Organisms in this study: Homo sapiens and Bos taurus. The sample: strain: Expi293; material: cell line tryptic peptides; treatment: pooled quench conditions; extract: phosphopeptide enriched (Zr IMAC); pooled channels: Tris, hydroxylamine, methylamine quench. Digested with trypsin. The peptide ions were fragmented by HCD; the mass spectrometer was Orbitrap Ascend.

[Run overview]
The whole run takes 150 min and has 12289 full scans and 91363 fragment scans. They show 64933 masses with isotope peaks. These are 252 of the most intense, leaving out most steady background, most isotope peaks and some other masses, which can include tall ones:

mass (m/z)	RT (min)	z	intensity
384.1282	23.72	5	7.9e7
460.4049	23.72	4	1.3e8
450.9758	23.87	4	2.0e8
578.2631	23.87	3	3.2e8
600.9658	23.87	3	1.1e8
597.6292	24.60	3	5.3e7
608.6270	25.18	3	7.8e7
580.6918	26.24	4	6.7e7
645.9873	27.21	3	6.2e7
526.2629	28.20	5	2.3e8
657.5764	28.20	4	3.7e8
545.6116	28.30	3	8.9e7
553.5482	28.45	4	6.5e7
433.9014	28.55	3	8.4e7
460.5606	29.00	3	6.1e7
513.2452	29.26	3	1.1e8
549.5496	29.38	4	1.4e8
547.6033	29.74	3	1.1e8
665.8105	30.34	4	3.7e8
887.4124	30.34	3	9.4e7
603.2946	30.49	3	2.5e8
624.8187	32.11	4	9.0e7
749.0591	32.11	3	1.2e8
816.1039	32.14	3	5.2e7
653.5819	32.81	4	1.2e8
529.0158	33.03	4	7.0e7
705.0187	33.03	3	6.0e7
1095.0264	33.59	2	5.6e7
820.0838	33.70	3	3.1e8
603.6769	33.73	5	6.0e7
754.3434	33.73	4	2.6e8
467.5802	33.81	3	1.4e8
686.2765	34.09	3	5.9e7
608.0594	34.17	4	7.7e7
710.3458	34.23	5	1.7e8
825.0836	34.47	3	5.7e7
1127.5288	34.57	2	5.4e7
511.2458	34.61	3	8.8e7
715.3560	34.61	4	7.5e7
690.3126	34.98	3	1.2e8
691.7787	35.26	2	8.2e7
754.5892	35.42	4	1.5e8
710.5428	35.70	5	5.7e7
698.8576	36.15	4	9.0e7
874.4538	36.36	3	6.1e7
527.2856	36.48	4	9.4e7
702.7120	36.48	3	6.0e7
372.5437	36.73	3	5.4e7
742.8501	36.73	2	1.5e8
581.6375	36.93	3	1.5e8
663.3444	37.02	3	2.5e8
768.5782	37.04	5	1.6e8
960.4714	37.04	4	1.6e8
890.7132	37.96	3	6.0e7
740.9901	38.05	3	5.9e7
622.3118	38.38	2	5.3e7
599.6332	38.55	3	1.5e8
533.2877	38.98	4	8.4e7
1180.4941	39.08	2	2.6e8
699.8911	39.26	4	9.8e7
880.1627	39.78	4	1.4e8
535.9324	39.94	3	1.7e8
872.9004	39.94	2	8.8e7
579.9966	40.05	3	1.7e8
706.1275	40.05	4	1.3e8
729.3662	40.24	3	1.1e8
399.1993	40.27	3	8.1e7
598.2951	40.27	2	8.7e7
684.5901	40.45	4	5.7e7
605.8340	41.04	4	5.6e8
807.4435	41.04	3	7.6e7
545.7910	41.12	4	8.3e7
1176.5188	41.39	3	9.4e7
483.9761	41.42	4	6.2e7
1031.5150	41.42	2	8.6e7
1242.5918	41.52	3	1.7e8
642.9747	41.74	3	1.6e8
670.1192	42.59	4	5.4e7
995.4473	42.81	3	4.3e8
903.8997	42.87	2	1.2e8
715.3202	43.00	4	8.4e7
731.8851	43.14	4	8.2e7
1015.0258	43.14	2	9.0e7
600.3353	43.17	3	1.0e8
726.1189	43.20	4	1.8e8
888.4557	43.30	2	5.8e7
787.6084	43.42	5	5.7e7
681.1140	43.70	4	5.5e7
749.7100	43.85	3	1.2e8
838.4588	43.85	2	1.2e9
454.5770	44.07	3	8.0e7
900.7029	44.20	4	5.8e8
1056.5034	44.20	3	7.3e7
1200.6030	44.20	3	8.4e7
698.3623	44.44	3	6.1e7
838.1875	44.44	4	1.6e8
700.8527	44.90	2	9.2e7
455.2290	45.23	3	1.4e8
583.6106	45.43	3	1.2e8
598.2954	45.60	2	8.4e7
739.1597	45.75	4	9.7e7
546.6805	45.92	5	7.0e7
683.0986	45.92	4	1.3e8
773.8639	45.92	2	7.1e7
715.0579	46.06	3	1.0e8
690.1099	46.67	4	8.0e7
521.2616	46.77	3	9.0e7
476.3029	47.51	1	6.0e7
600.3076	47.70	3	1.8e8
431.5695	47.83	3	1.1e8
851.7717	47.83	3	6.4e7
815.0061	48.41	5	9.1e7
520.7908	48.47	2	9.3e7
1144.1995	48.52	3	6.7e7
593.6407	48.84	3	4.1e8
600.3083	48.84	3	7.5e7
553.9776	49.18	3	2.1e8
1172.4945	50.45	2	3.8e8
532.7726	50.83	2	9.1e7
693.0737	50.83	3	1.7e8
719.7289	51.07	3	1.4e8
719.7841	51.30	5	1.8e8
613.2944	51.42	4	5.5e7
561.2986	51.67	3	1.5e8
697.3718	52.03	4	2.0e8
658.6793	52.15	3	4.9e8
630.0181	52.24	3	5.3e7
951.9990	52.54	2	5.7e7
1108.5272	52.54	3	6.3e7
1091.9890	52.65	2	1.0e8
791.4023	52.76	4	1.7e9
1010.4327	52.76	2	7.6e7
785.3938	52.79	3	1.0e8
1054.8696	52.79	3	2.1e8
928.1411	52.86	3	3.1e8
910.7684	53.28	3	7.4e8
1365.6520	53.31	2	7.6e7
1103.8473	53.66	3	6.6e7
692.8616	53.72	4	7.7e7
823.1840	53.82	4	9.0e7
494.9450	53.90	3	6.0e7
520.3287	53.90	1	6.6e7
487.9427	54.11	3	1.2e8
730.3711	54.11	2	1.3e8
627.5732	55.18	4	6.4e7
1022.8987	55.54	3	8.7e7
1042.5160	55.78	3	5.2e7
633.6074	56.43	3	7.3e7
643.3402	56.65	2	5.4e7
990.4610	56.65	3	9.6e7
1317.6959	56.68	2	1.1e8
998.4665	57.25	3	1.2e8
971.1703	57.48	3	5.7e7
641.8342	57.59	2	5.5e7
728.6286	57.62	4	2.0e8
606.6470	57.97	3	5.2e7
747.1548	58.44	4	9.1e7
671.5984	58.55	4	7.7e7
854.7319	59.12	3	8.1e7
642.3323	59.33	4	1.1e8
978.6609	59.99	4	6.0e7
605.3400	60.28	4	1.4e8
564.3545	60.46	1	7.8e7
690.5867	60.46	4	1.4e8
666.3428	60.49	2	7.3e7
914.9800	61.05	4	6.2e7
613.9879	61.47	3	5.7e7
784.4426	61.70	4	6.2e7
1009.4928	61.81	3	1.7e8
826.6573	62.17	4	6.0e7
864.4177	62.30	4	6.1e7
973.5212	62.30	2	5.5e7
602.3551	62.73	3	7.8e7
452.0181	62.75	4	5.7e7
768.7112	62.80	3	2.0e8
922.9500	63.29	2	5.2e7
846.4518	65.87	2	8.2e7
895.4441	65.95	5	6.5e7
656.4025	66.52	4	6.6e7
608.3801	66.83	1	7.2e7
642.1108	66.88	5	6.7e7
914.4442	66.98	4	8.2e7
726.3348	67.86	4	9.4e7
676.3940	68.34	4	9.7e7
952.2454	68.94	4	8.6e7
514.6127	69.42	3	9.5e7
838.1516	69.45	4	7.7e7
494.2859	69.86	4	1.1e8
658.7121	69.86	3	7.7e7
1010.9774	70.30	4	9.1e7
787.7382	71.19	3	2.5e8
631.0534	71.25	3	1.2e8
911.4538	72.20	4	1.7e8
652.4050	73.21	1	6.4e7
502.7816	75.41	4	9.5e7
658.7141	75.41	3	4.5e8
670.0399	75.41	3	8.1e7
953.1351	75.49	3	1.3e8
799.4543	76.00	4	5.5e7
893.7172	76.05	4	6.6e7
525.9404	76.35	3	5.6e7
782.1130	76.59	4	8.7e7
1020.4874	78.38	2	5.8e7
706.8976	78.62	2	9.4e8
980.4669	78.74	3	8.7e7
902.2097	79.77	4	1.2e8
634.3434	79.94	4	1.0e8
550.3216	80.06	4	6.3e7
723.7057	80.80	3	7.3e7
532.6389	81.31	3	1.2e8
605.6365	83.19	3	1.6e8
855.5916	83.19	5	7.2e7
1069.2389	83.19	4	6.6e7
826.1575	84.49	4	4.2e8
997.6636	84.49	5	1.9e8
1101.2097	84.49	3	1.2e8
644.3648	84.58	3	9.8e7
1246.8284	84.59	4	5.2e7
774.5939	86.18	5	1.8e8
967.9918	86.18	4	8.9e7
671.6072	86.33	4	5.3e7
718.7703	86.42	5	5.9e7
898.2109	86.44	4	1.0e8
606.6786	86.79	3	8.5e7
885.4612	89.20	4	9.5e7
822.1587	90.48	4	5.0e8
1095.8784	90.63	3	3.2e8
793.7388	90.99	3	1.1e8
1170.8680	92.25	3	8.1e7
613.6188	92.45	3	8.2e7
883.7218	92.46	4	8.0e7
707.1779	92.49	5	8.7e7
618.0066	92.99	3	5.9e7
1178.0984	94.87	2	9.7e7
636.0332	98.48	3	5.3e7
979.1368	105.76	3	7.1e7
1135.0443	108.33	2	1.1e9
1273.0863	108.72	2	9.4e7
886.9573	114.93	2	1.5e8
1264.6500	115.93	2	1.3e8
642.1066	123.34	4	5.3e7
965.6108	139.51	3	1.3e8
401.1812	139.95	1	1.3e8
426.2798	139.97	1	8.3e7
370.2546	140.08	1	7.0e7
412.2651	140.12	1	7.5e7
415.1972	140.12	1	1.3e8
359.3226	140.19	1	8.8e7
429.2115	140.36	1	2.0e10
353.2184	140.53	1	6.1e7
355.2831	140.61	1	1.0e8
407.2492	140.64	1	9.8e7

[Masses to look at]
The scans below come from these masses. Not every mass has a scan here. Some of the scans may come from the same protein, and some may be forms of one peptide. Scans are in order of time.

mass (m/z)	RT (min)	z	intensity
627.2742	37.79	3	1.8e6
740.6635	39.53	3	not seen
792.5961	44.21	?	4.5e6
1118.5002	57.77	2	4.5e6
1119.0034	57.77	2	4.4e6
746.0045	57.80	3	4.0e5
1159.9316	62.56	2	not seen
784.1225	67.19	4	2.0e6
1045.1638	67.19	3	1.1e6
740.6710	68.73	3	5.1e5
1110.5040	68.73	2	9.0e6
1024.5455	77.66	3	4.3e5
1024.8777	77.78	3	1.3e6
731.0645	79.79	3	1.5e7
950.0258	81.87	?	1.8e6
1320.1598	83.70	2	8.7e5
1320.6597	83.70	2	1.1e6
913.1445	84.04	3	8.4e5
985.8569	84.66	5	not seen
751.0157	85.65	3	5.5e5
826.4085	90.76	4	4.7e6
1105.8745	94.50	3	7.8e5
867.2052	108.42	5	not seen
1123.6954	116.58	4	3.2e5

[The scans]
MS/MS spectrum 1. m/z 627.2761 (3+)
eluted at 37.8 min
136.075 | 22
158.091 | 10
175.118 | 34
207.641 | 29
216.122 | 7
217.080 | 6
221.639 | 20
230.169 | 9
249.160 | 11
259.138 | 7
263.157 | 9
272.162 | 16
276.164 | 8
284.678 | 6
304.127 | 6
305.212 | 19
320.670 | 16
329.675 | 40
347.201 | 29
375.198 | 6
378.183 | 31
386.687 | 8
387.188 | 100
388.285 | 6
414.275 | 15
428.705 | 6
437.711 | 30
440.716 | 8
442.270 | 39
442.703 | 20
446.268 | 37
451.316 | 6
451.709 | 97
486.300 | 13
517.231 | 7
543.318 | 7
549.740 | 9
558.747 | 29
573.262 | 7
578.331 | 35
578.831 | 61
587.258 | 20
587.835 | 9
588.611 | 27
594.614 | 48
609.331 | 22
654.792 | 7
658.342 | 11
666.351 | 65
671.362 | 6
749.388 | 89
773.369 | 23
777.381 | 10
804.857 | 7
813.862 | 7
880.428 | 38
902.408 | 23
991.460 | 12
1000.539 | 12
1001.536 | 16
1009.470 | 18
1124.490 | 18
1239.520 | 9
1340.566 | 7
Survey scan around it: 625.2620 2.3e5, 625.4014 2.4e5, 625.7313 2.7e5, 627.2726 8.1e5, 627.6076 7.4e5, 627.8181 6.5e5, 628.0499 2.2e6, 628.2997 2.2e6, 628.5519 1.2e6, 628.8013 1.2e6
Explained peaks:
- 136.075: immonium Y
- 158.091: y1-17
- 175.118: y1
- 217.080: TD internal
- 221.639: b1^2
- 259.138: y2-17
- 263.157: b2-18^2
- 272.162: b2^2
- 276.164: y2
- 305.212: whole tag
- 320.670: b3-18^2
- 329.675: b3^2
- 347.201: y3
- 375.198: y7-98^2
- 378.183: b4-18^2
- 387.188: b4^2
- 414.275: a1
- 440.716: y8-98^2
- 442.270: b1
- 442.703: b5-18^2
- 446.268: y4
- 451.709: b5^2
- 517.231: b6^2
- 543.318: b2
- 558.747: b7-98^2
- 587.258: b8-98^2
- 594.614: precursor-98^3
- 609.331: y5
- 658.342: b3
- 666.351: y6
- 749.388: y7-98
- 773.369: b4
- 880.428: y8-98
- 902.408: b5
- 1009.470: y9-98
- 1124.490: y10-98
- 1239.520: y11-98
- 1340.566: y12-98
Top hit: [TMTpro]-HTDDEMT[Phospho]GYVATR
Confidence in the match: confident
Source protein: Mitogen-activated protein kinase 14 (MAPK14, Q16539)

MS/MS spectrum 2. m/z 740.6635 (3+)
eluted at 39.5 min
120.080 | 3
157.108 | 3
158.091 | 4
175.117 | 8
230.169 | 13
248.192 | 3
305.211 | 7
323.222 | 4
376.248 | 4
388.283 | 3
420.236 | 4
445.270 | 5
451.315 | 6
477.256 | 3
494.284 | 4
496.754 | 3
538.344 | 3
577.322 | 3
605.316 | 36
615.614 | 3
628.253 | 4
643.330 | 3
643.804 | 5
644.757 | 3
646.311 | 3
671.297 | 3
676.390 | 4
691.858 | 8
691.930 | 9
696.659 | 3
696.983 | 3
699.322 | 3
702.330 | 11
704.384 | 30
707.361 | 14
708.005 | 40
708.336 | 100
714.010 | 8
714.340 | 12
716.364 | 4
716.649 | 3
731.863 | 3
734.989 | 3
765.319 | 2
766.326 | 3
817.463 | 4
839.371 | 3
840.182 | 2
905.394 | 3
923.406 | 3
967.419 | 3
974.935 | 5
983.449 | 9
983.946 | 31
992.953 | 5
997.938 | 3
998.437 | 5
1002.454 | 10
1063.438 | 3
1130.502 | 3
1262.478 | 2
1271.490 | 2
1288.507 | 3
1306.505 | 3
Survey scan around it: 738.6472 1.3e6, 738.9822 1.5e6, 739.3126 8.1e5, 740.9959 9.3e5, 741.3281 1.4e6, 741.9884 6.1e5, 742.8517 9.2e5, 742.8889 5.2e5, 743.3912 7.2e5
Explained peaks:
- 120.080: immonium F
- 157.108: y1-18
- 158.091: y1-17
- 175.117: y1
- 305.211: whole tag
- 376.248: b1
- 445.270: b2-98
- 496.754: b6-98^2
- 643.804: y11^2
- 671.297: y6
- 699.322: y12-18^2
- 707.361: b4-98
- 708.005: precursor-98^3
- 708.336: precursor-98^3 isotope
- 734.989: precursor-17^3
- 839.371: y14^2
- 905.394: y8
- 1002.454: y9
- 1130.502: y10
Top hit: [TMTpro]-AS[Phospho]FDERQPYAHMNGGR
Confidence in the match: confident
Source protein: Insulin-like growth factor 1 receptor (IGF1R, P08069)

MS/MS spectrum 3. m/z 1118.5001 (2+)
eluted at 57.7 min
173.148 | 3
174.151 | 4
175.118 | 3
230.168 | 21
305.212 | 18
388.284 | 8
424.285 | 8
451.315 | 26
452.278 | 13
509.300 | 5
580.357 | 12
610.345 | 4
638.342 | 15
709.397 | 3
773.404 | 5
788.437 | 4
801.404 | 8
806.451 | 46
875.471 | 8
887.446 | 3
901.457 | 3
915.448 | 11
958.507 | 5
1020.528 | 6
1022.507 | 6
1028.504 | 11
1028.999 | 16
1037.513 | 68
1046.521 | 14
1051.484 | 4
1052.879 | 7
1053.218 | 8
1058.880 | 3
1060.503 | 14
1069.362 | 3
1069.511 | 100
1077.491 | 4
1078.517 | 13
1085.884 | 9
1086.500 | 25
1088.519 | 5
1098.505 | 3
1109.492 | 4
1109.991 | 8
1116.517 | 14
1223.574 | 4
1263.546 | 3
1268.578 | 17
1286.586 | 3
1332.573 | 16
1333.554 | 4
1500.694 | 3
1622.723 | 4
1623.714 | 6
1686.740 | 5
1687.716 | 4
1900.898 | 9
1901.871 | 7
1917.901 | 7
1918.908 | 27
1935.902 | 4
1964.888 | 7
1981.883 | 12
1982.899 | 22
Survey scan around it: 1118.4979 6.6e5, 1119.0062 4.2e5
Explained peaks:
- 305.212: whole tag
- 424.285: a1
- 451.315: y1
- 452.278: b1
- 509.300: b2
- 580.357: y2
- 610.345: a3
- 638.342: b3
- 709.397: y3
- 773.404: a4
- 788.437: y4-18
- 801.404: b4
- 806.451: y4
- 875.471: y5-98
- 887.446: a5
- 915.448: b5
- 1022.507: y6-98
- 1069.511: precursor-98^2
- 1086.500: precursor-64^2
- 1088.519: a7
- 1098.505: b7-18
- 1109.492: precursor-18^2
- 1109.991: precursor-17^2
- 1116.517: b7
- 1223.574: y8-98
- 1263.546: b8
- 1332.573: b9-98
- 1500.694: y10-98
- 1686.740: y12-98
- 1687.716: b12-98
Top hit: [TMTpro]-FGEYNSNM[Oxidation]S[Phospho]PEEK[TMTpro]
Confidence in the match: confident
Source protein: Nucleolar protein 14 (NOP14, P78316)

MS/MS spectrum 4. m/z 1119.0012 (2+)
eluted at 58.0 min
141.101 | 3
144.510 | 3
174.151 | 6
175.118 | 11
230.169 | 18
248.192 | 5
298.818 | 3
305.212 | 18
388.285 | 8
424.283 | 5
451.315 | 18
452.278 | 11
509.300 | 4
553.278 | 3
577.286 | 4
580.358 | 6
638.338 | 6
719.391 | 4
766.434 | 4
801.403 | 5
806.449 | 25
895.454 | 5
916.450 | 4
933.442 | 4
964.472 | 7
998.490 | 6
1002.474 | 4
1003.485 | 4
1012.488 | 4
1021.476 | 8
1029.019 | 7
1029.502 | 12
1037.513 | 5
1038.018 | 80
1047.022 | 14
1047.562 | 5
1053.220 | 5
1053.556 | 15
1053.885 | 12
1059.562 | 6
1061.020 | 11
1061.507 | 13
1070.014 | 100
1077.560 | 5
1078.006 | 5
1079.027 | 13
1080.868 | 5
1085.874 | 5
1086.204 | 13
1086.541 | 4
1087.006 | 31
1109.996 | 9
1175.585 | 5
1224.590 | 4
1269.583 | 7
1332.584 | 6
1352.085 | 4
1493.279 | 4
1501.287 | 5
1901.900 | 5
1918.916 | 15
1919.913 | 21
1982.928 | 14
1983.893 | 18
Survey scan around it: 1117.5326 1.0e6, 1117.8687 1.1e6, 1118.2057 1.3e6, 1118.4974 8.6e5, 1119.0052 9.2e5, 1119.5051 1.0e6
Explained peaks:
- 305.212: whole tag
- 424.283: a1
- 451.315: y1
- 452.278: b1
- 509.300: b2
- 580.358: y2
- 638.338: b3
- 801.403: b4
- 806.449: y4
- 1002.474: b6
- 1003.485: b6 isotope
Top hit: [TMTpro]-FGEYNSNM[Oxidation]S[Phospho]PEEK[TMTpro] with an M+1 precursor
Confidence in the match: probable
Source protein: Nucleolar protein 14 (NOP14, P78316)

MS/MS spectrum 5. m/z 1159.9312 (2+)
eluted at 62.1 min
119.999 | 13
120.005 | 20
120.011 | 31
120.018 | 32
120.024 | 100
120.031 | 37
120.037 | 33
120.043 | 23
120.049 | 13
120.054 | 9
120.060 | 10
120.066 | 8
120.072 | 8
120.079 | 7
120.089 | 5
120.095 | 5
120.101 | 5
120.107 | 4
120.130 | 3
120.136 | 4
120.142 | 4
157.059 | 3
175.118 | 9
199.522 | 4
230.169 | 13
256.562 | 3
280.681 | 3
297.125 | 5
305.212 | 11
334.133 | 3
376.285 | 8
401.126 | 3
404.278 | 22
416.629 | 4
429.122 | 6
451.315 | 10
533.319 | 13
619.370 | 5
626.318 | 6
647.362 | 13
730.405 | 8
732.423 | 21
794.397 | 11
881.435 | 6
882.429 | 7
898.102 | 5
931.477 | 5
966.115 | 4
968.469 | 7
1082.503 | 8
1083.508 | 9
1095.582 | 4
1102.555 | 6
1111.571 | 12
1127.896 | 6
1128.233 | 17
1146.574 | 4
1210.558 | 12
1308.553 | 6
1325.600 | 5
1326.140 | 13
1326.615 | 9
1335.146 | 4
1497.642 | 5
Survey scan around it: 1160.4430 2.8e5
Explained peaks:
- 120.079: immonium F
- 297.125: y2
- 305.212: whole tag
- 376.285: a1
- 404.278: b1
- 533.319: b2
- 619.370: a3
- 647.362: b3
- 730.405: b4-64
- 794.397: b4
- 881.435: b5
- 968.469: b6
- 1082.503: b7
- 1083.508: b7 isotope
- 1210.558: b8
- 1308.553: b9-17
- 1325.600: b9
Top hit: [TMTpro]-VENM[Oxidation]SSNQDGNDS[Phospho]DEFM
Confidence in the match: confident
Source protein: Coiled-coil domain-containing protein 25 (CCDC25, Q86WR0)

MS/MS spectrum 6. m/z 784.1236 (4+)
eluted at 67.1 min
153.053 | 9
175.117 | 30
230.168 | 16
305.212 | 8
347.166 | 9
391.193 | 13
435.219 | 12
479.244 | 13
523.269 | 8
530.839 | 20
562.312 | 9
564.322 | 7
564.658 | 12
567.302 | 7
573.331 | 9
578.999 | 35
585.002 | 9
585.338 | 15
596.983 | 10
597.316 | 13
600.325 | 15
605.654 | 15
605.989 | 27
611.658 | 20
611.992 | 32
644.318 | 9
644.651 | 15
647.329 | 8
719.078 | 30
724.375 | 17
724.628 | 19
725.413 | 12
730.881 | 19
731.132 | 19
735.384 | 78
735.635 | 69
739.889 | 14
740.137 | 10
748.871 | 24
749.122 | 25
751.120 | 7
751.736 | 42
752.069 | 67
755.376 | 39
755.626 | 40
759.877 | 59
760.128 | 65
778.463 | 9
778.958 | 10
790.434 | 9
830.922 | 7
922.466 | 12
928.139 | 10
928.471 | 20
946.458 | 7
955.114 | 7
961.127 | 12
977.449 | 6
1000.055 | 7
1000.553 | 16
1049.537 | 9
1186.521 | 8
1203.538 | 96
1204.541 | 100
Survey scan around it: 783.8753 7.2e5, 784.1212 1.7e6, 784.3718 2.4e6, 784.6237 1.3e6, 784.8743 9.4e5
Explained peaks:
- 175.117: y1
- 305.212: whole tag
- 562.312: b3-98
- 644.318: b11^3
- 644.651: b11^3 isotope
- 647.329: y5
- 977.449: y8
- 1186.521: y10-17
- 1203.538: y10
- 1204.541: y10 isotope
Top hit: [TMTpro]-S[Phospho]TSSRSLK[TMTpro]S[Phospho]LDPENSETELER
Confidence in the match: unlikely
Alternative assignments: [TMTpro]-S[Phospho]TSS[Phospho]RSLK[TMTpro]SLDPENSETELER [unlikely]; [TMTpro]-S[Phospho]TSSRS[Phospho]LK[TMTpro]SLDPENSETELER [unlikely]; [TMTpro]-STS[Phospho]SRSLK[TMTpro]S[Phospho]LDPENSETELER [unlikely]
Source protein: Shootin-1 (SHTN1, A0MZ66), if the peptide is right

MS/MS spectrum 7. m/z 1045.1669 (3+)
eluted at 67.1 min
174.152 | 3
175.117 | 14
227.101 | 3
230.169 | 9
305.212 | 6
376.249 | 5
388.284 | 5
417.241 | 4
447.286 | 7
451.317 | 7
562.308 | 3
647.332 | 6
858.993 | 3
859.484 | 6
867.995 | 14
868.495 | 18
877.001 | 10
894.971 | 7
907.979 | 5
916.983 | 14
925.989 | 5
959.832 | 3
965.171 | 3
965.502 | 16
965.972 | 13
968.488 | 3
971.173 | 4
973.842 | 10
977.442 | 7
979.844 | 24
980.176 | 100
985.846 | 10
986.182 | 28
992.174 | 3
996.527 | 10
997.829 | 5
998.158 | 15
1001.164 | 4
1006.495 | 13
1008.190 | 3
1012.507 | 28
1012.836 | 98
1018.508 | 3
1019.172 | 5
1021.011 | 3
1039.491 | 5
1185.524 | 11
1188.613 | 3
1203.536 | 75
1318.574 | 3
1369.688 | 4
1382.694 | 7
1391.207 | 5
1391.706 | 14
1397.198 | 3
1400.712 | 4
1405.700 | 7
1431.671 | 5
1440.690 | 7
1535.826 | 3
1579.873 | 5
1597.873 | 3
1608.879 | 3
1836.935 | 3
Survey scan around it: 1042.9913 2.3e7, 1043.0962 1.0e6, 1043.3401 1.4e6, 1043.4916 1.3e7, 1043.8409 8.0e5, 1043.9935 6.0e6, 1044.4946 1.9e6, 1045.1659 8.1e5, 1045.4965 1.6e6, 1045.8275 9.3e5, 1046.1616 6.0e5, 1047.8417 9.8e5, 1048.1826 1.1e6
Explained peaks:
- 175.117: y1
- 305.212: whole tag
- 417.241: y3
- 562.308: b3-98
- 647.332: y5
- 916.983: b11-98^2
- 965.502: b12-98^2
- 965.972: b11^2
- 977.442: y8
- 1012.507: precursor-98^3
- 1039.491: precursor-17^3
- 1185.524: y10-18
- 1188.613: y18-98^2
- 1203.536: y10
- 1318.574: y11
- 1535.826: b8
Top hit: [TMTpro]-S[Phospho]TSSRSLK[TMTpro]S[Phospho]LDPENSETELER
Confidence in the match: unlikely
Alternative assignments: [TMTpro]-STS[Phospho]SRSLK[TMTpro]S[Phospho]LDPENSETELER [unlikely]; [TMTpro]-STSSRS[Phospho]LK[TMTpro]S[Phospho]LDPENSETELER [unlikely]; [TMTpro]-STSS[Phospho]RSLK[TMTpro]S[Phospho]LDPENSETELER [unlikely]
Source protein: Shootin-1 (SHTN1, A0MZ66), if the peptide is right

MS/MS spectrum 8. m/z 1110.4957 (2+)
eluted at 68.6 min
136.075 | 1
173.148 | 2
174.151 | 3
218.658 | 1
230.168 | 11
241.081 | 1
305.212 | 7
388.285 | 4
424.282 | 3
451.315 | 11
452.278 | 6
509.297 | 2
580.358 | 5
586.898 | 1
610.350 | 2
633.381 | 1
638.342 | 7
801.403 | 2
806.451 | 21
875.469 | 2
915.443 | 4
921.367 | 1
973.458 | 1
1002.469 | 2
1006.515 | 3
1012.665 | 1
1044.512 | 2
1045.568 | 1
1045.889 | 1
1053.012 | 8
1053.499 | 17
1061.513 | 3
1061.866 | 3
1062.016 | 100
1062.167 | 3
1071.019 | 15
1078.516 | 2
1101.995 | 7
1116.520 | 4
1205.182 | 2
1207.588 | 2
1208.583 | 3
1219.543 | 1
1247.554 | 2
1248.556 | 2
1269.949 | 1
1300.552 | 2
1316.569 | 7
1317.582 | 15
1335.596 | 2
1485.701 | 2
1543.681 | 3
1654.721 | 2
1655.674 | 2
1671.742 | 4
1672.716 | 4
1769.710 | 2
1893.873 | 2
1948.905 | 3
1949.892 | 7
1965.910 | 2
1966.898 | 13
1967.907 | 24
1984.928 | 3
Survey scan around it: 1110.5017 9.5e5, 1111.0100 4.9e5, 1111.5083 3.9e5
Against scan 3, the neutral mass is about 16.01 Da lighter. Shared peaks include scan 3's b2, b3, b4, b5, b7, y1, y2 and y4. Shifted by that mass: scan 3's b8 to 1247.554.
Explained peaks:
- 136.075: immonium Y
- 305.212: whole tag
- 424.282: a1
- 451.315: y1
- 452.278: b1
- 509.297: b2
- 580.358: y2
- 610.350: a3
- 638.342: b3
- 801.403: b4
- 806.451: y4
- 875.469: y5-98
- 915.443: b5
- 973.458: y5
- 1002.469: b6
- 1006.515: y6-98
- 1061.513: precursor-98^2
- 1101.995: precursor-17^2
- 1116.520: b7
- 1207.588: y8-98
- 1208.583: y8-98 isotope
- 1247.554: b8
- 1248.556: b8 isotope
- 1316.569: b9-98
- 1769.710: b12
Top hit: [TMTpro]-FGEYNSNMS[Phospho]PEEK[TMTpro]
Confidence in the match: confident
Source protein: Nucleolar protein 14 (NOP14, P78316)

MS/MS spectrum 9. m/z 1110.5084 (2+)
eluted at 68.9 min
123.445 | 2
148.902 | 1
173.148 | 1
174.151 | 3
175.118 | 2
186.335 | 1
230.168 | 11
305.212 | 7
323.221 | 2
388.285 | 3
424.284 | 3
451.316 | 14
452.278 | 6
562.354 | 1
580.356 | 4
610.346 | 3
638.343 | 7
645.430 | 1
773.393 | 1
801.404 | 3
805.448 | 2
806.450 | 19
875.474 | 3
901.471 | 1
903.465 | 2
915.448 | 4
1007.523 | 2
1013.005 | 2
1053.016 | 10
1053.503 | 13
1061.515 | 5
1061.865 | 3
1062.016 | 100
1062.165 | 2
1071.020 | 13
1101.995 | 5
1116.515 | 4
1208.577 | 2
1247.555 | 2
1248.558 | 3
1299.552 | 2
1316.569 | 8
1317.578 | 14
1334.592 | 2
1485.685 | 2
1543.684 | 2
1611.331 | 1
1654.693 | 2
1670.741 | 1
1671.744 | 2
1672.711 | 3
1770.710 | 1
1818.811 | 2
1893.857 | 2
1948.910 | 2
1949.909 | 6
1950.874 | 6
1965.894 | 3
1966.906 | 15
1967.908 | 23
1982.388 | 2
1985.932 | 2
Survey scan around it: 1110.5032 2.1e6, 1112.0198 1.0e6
The same precursor as scan 8 and at about the same time. The peaks in common include that scan's b3, b4, b5, b7, b8, y1, y2 and y4.
Explained peaks:
- 305.212: whole tag
- 424.284: a1
- 451.316: y1
- 452.278: b1
- 580.356: y2
- 610.346: a3
- 638.343: b3
- 801.404: b4
- 806.450: y4
- 875.474: y5-98
- 915.448: b5
- 1061.515: precursor-98^2
- 1101.995: precursor-17^2
- 1116.515: b7
- 1247.555: b8
- 1248.558: b8 isotope
- 1316.569: b9-98
- 1670.741: y12-98
- 1671.744: y12-98 isotope
Top hit: [TMTpro]-FGEYNSNMS[Phospho]PEEK[TMTpro]
Confidence in the match: confident
Source protein: Nucleolar protein 14 (NOP14, P78316)

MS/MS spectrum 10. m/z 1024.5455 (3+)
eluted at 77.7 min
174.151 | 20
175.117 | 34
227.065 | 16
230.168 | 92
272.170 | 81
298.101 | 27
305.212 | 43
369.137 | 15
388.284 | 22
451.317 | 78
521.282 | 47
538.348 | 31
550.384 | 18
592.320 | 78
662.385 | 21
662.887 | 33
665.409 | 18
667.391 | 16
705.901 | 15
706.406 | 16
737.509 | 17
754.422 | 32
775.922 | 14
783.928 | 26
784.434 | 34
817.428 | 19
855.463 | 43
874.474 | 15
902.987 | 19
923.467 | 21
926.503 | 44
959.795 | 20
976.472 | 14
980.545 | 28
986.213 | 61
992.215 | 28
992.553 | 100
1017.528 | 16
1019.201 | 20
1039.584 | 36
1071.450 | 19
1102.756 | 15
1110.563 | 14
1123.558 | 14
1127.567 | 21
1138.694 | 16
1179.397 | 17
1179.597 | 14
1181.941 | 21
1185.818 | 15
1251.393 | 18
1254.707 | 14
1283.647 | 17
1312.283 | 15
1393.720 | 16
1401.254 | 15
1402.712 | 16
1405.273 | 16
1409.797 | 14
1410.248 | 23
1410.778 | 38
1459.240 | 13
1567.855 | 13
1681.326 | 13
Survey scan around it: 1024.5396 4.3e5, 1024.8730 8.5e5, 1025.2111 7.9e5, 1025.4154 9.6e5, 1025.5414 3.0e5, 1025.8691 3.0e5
Explained peaks:
- 305.212: whole tag
- 451.317: y1
- 538.348: y2
- 662.385: b7^2
- 662.887: b7^2 isotope
- 667.391: y3
- 705.901: b8^2
- 706.406: b8^2 isotope
- 737.509: b1
- 754.422: y4
- 783.928: b10-98^2
- 784.434: b10-98^2 isotope
- 855.463: y5
- 926.503: y6
- 1039.584: y7
Top hit: [TMTpro]-K[TMTpro]VTAEADSSS[Phospho]PTGILATSESK[TMTpro]
Confidence in the match: probable
Alternative assignments: [TMTpro]-K[TMTpro]VTAEADSS[Phospho]SPTGILATSESK[TMTpro] [unlikely]
Source protein: Shootin-1 (SHTN1, A0MZ66)

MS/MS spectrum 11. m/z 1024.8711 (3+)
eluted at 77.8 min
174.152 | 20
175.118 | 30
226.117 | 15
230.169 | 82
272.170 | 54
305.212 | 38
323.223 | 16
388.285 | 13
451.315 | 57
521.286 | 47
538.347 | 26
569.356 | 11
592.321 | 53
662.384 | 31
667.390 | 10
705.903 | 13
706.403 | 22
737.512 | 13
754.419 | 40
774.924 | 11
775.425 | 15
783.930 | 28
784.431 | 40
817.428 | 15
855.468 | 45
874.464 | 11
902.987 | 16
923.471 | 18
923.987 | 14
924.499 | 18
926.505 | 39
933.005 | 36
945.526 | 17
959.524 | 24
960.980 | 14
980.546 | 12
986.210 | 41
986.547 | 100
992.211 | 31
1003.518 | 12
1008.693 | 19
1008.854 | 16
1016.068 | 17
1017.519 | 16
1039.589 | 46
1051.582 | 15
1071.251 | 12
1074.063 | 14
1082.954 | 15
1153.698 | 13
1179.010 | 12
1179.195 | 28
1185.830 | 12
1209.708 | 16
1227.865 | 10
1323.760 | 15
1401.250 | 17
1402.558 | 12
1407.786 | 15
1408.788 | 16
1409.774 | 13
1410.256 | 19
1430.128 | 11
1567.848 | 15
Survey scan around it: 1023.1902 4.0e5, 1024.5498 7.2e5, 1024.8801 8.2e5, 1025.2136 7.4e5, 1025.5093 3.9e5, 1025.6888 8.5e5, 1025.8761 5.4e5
Explained peaks:
- 305.212: whole tag
- 451.315: y1
- 538.347: y2
- 569.356: b5^2
- 662.384: b7^2
- 667.390: y3
- 705.903: b8^2
- 706.403: b8^2 isotope
- 737.512: b1
- 754.419: y4
- 783.930: b10-98^2
- 784.431: b10-98^2 isotope
- 855.468: y5
- 926.505: y6
- 1039.589: y7
- 1323.760: b7
- 1407.786: y11
- 1408.788: y11 isotope
Top hit: [TMTpro]-K[TMTpro]VTAEADSSS[Phospho]PTGILATSESK[TMTpro] with an M+1 precursor
Confidence in the match: probable
Alternative assignments: [TMTpro]-K[TMTpro]VTAEADSS[Phospho]SPTGILATSESK[TMTpro] with an M+1 precursor [unlikely]
Source protein: Shootin-1 (SHTN1, A0MZ66)

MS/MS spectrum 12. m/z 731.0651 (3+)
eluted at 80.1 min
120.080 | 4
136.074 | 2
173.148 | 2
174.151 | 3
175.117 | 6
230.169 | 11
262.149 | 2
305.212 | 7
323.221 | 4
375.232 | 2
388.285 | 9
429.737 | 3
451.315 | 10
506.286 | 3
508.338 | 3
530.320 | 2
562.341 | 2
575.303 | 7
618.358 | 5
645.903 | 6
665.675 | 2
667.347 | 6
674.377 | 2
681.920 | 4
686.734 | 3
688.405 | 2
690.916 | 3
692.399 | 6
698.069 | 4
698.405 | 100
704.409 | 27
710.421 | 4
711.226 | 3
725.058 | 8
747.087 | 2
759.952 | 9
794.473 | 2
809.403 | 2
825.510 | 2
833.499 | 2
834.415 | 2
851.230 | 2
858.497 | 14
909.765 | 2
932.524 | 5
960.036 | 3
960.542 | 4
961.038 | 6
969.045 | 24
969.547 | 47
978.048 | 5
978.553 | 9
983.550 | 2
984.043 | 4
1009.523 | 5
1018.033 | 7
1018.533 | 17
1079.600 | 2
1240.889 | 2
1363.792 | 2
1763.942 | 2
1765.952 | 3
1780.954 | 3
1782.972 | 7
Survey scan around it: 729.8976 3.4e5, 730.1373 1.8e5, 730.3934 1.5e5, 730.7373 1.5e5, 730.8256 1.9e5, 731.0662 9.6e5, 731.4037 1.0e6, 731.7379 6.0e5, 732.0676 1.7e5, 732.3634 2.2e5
Explained peaks:
- 175.117: y1
- 262.149: y2
- 305.212: whole tag
- 375.232: y3
- 506.286: b2
- 575.303: b3-98
- 618.358: b6-98^2
- 645.903: y9^2
- 667.347: b6^2
- 674.377: b4-98
- 698.405: precursor-98^3
- 710.421: y10^2
- 725.058: precursor-18^3
- 759.952: y11^2
- 794.473: y12-98^2
- 858.497: y8
Top hit: [TMTpro]-SNS[Phospho]VEK[TMTpro]PVSSILSR
Confidence in the match: confident
Source protein: Ena/VASP-like protein (EVL, Q9UI08)

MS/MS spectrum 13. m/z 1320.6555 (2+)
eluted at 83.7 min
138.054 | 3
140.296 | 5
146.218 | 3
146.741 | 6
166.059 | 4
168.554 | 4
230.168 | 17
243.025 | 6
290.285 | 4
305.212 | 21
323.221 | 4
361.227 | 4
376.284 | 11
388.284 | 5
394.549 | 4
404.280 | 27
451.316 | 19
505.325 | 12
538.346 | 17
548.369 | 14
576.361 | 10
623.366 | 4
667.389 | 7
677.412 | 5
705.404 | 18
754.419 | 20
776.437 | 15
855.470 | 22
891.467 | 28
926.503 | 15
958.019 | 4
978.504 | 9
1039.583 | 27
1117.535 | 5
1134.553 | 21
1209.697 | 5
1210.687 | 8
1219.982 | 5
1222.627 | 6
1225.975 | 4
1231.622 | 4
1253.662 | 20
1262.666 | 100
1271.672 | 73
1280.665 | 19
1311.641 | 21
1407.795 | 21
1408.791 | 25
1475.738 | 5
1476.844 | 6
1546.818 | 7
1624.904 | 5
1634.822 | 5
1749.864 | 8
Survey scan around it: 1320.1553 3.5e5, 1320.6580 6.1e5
Explained peaks:
- 305.212: whole tag
- 376.284: a1
- 404.280: b1
- 451.316: y1
- 505.325: b2
- 538.346: y2
- 548.369: a3
- 576.361: b3
- 667.389: y3
- 677.412: a4
- 705.404: b4
- 754.419: y4
- 776.437: b5
- 855.470: y5
- 891.467: b6
- 926.503: y6
- 978.504: b7
- 1039.583: y7
- 1134.553: b9-98
- 1209.697: y9
- 1311.641: precursor-17^2
- 1407.795: y11
- 1408.791: y11 isotope
Top hit: [TMTpro]-VTAEADSSS[Phospho]PTGILATSESK[TMTpro] with an M+1 precursor
Confidence in the match: probable
Alternative assignments: [TMTpro]-VTAEADSS[Phospho]SPTGILATSESK[TMTpro] with an M+1 precursor [unlikely]
Source protein: Shootin-1 (SHTN1, A0MZ66)

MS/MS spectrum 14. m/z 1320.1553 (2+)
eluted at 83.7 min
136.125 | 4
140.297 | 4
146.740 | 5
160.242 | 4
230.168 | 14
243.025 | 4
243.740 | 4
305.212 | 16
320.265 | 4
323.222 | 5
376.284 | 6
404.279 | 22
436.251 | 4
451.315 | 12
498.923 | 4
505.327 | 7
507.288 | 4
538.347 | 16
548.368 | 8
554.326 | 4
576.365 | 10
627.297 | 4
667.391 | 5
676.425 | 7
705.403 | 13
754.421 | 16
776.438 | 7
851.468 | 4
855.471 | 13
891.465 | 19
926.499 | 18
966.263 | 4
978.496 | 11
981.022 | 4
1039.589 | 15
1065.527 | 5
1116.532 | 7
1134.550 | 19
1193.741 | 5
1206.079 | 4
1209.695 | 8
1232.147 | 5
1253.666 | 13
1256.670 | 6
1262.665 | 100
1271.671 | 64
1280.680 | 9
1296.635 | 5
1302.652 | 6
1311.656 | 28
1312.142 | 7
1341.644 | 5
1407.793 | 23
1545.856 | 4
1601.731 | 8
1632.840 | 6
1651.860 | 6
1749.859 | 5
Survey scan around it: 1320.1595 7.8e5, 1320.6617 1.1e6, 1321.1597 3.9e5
Compared with scan 10, the neutral mass is about 432.32 Da lighter. Recurring here: that scan's y1, y2, y3, y4, y5, y6 and y7.
Explained peaks:
- 305.212: whole tag
- 376.284: a1
- 404.279: b1
- 451.315: y1
- 505.327: b2
- 538.347: y2
- 548.368: a3
- 576.365: b3
- 667.391: y3
- 705.403: b4
- 754.421: y4
- 776.438: b5
- 855.471: y5
- 891.465: b6
- 926.499: y6
- 978.496: b7
- 1039.589: y7
- 1065.527: b8
- 1134.550: b9-98
- 1209.695: y9
- 1311.656: precursor-17^2
- 1407.793: y11
Top hit: [TMTpro]-VTAEADSSS[Phospho]PTGILATSESK[TMTpro]
Confidence in the match: confident
Source protein: Shootin-1 (SHTN1, A0MZ66)

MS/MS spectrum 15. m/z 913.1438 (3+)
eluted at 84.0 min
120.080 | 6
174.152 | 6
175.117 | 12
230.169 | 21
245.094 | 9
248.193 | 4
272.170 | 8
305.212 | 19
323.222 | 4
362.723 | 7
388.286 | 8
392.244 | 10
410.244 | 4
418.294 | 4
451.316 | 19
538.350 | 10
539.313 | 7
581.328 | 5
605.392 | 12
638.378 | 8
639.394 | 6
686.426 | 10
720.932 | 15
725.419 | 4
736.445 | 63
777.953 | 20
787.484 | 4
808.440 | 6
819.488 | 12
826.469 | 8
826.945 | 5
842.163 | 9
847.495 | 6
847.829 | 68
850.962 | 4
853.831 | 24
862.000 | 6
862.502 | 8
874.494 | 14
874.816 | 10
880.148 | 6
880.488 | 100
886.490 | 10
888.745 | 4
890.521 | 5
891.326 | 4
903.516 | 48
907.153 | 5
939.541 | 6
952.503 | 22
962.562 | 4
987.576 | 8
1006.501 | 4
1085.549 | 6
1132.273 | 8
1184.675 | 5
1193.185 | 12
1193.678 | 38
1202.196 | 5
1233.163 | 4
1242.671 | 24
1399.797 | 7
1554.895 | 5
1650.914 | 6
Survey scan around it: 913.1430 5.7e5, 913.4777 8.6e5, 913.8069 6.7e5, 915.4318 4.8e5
Explained peaks:
- 120.080: immonium F
- 305.212: whole tag
- 392.244: b1
- 410.244: y5-98^2
- 451.316: y1
- 538.350: y2
- 539.313: b2
- 638.378: b3
- 639.394: y3
- 686.426: b7^2
- 720.932: b8-98^2
- 725.419: b4
- 736.445: y4
- 777.953: b9-98^2
- 808.440: b5-18
- 819.488: y5-98
- 826.469: b5
- 826.945: b9^2
- 850.962: y10-98^2
- 862.000: b11-98^2
- 862.502: b11-98^2 isotope
- 880.488: precursor-98^3
- 890.521: y6-98
- 907.153: precursor-18^3
- 939.541: b6
- 952.503: b12-98^2
- 987.576: y7-98
- 1085.549: y7
- 1554.895: b9-98
Top hit: [TMTpro]-SFVSTLK[TMTpro]S[Phospho]NPAT[Phospho]PTSK[TMTpro]
Confidence in the match: confident
Source protein: UPF0711 protein C18orf21 (C18orf21, Q32NC0)

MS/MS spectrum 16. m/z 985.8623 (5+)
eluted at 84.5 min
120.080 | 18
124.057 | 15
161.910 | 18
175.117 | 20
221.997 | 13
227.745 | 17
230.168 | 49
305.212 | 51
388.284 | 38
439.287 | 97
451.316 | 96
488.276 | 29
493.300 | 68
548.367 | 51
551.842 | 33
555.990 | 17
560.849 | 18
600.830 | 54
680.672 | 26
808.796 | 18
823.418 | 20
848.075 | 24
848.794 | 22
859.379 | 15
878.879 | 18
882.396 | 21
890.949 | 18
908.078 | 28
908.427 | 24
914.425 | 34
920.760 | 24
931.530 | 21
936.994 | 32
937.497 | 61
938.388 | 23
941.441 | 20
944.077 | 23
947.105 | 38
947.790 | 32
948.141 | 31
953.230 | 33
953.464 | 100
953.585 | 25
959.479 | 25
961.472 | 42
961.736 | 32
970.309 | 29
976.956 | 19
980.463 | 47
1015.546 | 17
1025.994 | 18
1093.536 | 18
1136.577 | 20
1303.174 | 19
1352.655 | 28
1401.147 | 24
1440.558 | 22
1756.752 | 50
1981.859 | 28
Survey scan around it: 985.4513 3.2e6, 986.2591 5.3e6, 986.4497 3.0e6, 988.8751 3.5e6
Explained peaks: -
Top hit: unknown

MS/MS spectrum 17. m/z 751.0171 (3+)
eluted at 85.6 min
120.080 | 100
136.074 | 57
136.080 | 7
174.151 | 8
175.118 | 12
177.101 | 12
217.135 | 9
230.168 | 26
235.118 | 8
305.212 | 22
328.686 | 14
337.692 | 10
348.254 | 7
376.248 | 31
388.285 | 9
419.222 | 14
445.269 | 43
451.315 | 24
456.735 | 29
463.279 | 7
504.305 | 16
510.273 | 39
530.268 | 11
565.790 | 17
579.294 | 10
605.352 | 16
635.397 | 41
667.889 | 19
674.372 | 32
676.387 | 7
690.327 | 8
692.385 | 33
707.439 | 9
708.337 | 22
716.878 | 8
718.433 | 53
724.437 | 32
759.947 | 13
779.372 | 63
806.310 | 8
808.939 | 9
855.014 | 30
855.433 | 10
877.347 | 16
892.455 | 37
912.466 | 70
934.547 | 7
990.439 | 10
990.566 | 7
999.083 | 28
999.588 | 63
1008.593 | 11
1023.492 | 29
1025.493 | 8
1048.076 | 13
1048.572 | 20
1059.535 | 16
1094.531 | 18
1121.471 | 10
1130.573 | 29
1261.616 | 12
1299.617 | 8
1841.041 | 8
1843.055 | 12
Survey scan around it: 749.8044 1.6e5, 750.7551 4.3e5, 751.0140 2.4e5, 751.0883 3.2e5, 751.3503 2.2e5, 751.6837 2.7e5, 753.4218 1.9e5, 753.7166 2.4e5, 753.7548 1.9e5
Explained peaks:
- 120.080: immonium F
- 136.074: immonium Y
- 175.118: y1
- 235.118: PH internal
- 305.212: whole tag
- 348.254: a1
- 376.248: b1
- 504.305: b2
- 510.273: y4
- 579.294: y5-98
- 605.352: b3
- 674.372: b4-18
- 692.385: b4
- 708.337: y6-98
- 779.372: y7-98
- 806.310: y6
- 877.347: y7
- 892.455: y8-98
- 912.466: b6
- 990.439: y8
- 1023.492: y9-98
- 1059.535: b7
- 1094.531: y10-98
- 1121.471: y9
- 1130.573: b8
- 1261.616: b9
Top hit: [TMTpro]-AQTSYGFAMLAES[Phospho]PHTR
Confidence in the match: confident
Source protein: C2 calcium-dependent domain-containing protein 4C (C2CD4C, Q8TF44)

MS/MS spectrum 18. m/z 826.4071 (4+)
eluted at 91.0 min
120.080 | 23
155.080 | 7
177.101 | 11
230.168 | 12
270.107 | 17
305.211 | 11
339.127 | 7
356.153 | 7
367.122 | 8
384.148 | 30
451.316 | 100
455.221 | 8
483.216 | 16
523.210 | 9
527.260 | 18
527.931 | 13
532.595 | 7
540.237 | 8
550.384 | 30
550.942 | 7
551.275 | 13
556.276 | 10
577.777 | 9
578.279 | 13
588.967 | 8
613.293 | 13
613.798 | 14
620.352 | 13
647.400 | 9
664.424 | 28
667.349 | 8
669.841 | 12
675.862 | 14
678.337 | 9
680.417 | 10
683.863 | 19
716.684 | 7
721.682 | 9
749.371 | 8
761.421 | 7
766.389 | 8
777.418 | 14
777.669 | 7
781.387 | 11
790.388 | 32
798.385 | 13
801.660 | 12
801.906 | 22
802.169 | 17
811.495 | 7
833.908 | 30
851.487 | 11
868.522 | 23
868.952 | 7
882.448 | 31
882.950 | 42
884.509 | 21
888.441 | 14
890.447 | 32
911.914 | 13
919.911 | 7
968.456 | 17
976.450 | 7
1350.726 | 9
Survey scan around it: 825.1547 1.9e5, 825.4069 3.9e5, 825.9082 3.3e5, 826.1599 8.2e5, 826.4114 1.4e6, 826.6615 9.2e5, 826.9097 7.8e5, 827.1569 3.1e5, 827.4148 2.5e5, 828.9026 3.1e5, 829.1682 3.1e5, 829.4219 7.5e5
Explained peaks:
- 120.080: immonium F
- 305.211: whole tag
- 451.316: y1
- 550.384: y2
- 613.293: b12^3
- 647.400: y4-17
- 664.424: y4
- 675.862: y10^2
- 811.495: y5
- 968.456: y15-17^2
Top hit: [TMTpro]-LM[Oxidation]YEHNLQRTAC[Carbamidomethyl]NMTYGSFGGVK[TMTpro] with an M+1 precursor
Confidence in the match: unlikely
Alternative assignments: [TMTpro]-ALIPDSDHTPGSGQHFLY[Phospho]VNSSGSK[TMTpro] [unlikely]; [TMTpro]-ALIPDSDHT[Phospho]PGSGQHFLYVNSSGSK[TMTpro] [unlikely]
Source protein: Protein PTHB1 (BBS9, Q3SYG4), if the peptide is right

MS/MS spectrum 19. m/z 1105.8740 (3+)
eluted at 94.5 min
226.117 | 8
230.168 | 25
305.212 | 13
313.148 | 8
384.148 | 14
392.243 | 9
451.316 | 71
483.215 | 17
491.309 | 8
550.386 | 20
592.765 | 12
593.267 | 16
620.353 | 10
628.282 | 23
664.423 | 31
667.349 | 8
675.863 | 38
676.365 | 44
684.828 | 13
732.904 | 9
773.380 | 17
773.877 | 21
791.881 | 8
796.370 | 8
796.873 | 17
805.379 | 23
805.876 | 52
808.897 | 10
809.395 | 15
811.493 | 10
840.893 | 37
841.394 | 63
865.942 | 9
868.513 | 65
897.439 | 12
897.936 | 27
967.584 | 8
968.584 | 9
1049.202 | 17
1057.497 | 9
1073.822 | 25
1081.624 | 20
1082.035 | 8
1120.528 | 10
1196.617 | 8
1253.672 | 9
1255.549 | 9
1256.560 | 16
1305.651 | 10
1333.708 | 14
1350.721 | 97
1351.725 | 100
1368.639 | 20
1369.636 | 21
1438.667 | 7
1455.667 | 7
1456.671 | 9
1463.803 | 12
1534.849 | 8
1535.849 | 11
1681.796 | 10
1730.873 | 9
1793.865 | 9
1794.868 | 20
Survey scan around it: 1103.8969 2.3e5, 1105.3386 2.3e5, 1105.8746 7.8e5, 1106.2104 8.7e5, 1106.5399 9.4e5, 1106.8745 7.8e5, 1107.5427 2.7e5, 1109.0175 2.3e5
Explained peaks:
- 305.212: whole tag
- 451.316: y1
- 491.309: b2
- 809.395: b12-18^2
- 840.893: y12^2
- 841.394: y12^2 isotope
- 1369.636: y21^2
- 1456.671: y23^2
Top hit: [TMTpro]-VSSWLRDSDGLDRCSHELSECQGK[TMTpro]
Confidence in the match: possible
Source protein: Oxysterol-binding protein-related protein 7 (OSBPL7, Q9BZF2), if the peptide is right

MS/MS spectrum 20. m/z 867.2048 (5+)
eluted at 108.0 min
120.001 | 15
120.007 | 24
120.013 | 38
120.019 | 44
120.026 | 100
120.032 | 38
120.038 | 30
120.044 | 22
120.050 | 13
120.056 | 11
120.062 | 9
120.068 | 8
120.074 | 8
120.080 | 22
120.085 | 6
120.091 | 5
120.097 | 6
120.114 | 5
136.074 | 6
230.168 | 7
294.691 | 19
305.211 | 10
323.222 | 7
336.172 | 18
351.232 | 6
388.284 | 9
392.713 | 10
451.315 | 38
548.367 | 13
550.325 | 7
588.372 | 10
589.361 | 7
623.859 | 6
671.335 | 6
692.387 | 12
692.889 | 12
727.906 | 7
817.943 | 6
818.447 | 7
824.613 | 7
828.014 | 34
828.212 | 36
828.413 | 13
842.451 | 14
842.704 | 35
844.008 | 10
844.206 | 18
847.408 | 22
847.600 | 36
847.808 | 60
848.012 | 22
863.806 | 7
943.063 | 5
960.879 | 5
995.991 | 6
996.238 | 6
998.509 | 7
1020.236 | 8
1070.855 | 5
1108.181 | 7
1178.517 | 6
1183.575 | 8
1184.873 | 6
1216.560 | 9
Explained peaks:
- 120.080: immonium F
- 294.691: y2^2
- 305.211: whole tag
- 336.172: b3^2
- 351.232: y3^2
- 392.713: b4^2
- 451.315: y1
- 550.325: y9^2
- 588.372: y2
- 623.859: y10^2
- 671.335: b3
- 692.387: y11^2
- 692.889: y11^2 isotope
- 727.906: y12^2
- 847.408: precursor-98^5
- 998.509: b6
Top hit: [TMTpro]-HNDIVDS[Phospho]DS[Phospho]DAEDRGTLSAELTAAHFGGGGGLLHK[TMTpro] with an M+1 precursor
Confidence in the match: unlikely
Alternative assignments: [TMTpro]-HNDIVDS[Phospho]DSDAEDRGTLS[Phospho]AELTAAHFGGGGGLLHK[TMTpro] with an M+1 precursor [unlikely]; [TMTpro]-HNDIVDSDS[Phospho]DAEDRGTLS[Phospho]AELTAAHFGGGGGLLHK[TMTpro] with an M+1 precursor [unlikely]; [TMTpro]-HNDIVDS[Phospho]DSDAEDRGT[Phospho]LSAELTAAHFGGGGGLLHK[TMTpro] with an M+1 precursor [unlikely]
Source protein: Nucleolar protein 14 (NOP14, P78316), if the peptide is right

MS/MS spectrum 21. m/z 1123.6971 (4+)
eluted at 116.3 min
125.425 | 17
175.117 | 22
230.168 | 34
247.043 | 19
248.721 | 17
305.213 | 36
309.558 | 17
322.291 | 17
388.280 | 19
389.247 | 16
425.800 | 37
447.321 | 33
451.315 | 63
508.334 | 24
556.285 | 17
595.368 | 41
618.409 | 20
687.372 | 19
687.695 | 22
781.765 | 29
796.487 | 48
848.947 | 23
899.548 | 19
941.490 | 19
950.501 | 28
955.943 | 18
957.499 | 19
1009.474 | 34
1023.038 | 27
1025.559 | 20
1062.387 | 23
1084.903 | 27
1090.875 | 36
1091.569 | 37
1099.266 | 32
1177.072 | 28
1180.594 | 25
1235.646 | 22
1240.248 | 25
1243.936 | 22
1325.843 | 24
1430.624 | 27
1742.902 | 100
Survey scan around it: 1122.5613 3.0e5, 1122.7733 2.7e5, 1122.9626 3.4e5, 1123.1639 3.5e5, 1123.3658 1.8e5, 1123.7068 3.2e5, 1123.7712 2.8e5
Explained peaks: -
Top hit: none found

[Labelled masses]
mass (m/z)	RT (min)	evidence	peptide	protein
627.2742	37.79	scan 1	[TMTpro]-HTDDEMT[Phospho]GYVATR	MAPK14
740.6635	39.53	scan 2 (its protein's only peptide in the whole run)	[TMTpro]-AS[Phospho]FDERQPYAHMNGGR	IGF1R (rests on one peptide)
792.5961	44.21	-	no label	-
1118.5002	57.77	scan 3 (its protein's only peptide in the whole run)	[TMTpro]-FGEYNSNM[Oxidation]S[Phospho]PEEK[TMTpro]	NOP14 (rests on one peptide)
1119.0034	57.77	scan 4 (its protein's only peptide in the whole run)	[TMTpro]-FGEYNSNM[Oxidation]S[Phospho]PEEK[TMTpro] with an M+1 precursor	NOP14 (rests on one peptide)
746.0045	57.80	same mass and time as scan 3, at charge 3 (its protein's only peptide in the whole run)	[TMTpro]-FGEYNSNM[Oxidation]S[Phospho]PEEK[TMTpro]	NOP14 (rests on one peptide)
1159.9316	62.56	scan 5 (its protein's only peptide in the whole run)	[TMTpro]-VENM[Oxidation]SSNQDGNDS[Phospho]DEFM	CCDC25 (rests on one peptide)
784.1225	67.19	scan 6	[TMTpro]-S[Phospho]TSSRSLK[TMTpro]S[Phospho]LDPENSETELER (only a guess)	SHTN1, if the peptide is right
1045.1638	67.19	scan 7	[TMTpro]-S[Phospho]TSSRSLK[TMTpro]S[Phospho]LDPENSETELER (only a guess)	SHTN1, if the peptide is right
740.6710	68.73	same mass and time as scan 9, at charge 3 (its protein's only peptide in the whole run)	[TMTpro]-FGEYNSNMS[Phospho]PEEK[TMTpro]	NOP14 (rests on one peptide)
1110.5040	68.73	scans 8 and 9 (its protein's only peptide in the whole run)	[TMTpro]-FGEYNSNMS[Phospho]PEEK[TMTpro]	NOP14 (rests on one peptide)
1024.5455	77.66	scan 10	[TMTpro]-K[TMTpro]VTAEADSSS[Phospho]PTGILATSESK[TMTpro] (site uncertain)	SHTN1
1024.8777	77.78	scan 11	[TMTpro]-K[TMTpro]VTAEADSSS[Phospho]PTGILATSESK[TMTpro] with an M+1 precursor (site uncertain)	SHTN1
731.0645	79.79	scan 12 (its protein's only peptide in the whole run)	[TMTpro]-SNS[Phospho]VEK[TMTpro]PVSSILSR	EVL (rests on one peptide)
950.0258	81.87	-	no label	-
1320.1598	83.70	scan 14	[TMTpro]-VTAEADSSS[Phospho]PTGILATSESK[TMTpro]	SHTN1
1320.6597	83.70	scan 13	[TMTpro]-VTAEADSSS[Phospho]PTGILATSESK[TMTpro] with an M+1 precursor (site uncertain)	SHTN1
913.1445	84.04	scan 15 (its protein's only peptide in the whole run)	[TMTpro]-SFVSTLK[TMTpro]S[Phospho]NPAT[Phospho]PTSK[TMTpro]	C18orf21 (rests on one peptide)
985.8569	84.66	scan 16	no label	-
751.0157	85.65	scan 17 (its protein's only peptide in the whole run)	[TMTpro]-AQTSYGFAMLAES[Phospho]PHTR	C2CD4C (rests on one peptide)
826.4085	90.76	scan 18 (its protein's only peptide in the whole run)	[TMTpro]-LM[Oxidation]YEHNLQRTAC[Carbamidomethyl]NMTYGSFGGVK[TMTpro] with an M+1 precursor (only a guess)	BBS9, if the peptide is right (rests on one peptide)
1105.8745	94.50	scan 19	[TMTpro]-VSSWLRDSDGLDRCSHELSECQGK[TMTpro] (uncertain)	OSBPL7, if the peptide is right
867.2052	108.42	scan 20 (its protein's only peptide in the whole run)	[TMTpro]-HNDIVDS[Phospho]DS[Phospho]DAEDRGTLSAELTAAHFGGGGGLLHK[TMTpro] with an M+1 precursor (only a guess)	NOP14, if the peptide is right (rests on one peptide)
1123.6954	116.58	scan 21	no label	-

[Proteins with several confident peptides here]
- Scans 10, 11, 13 and 14: 2 peptides of Shootin-1 (SHTN1, A0MZ66). These scans cover residues 485-505 of its 631 residues. Scans 6 and 7 may belong here too.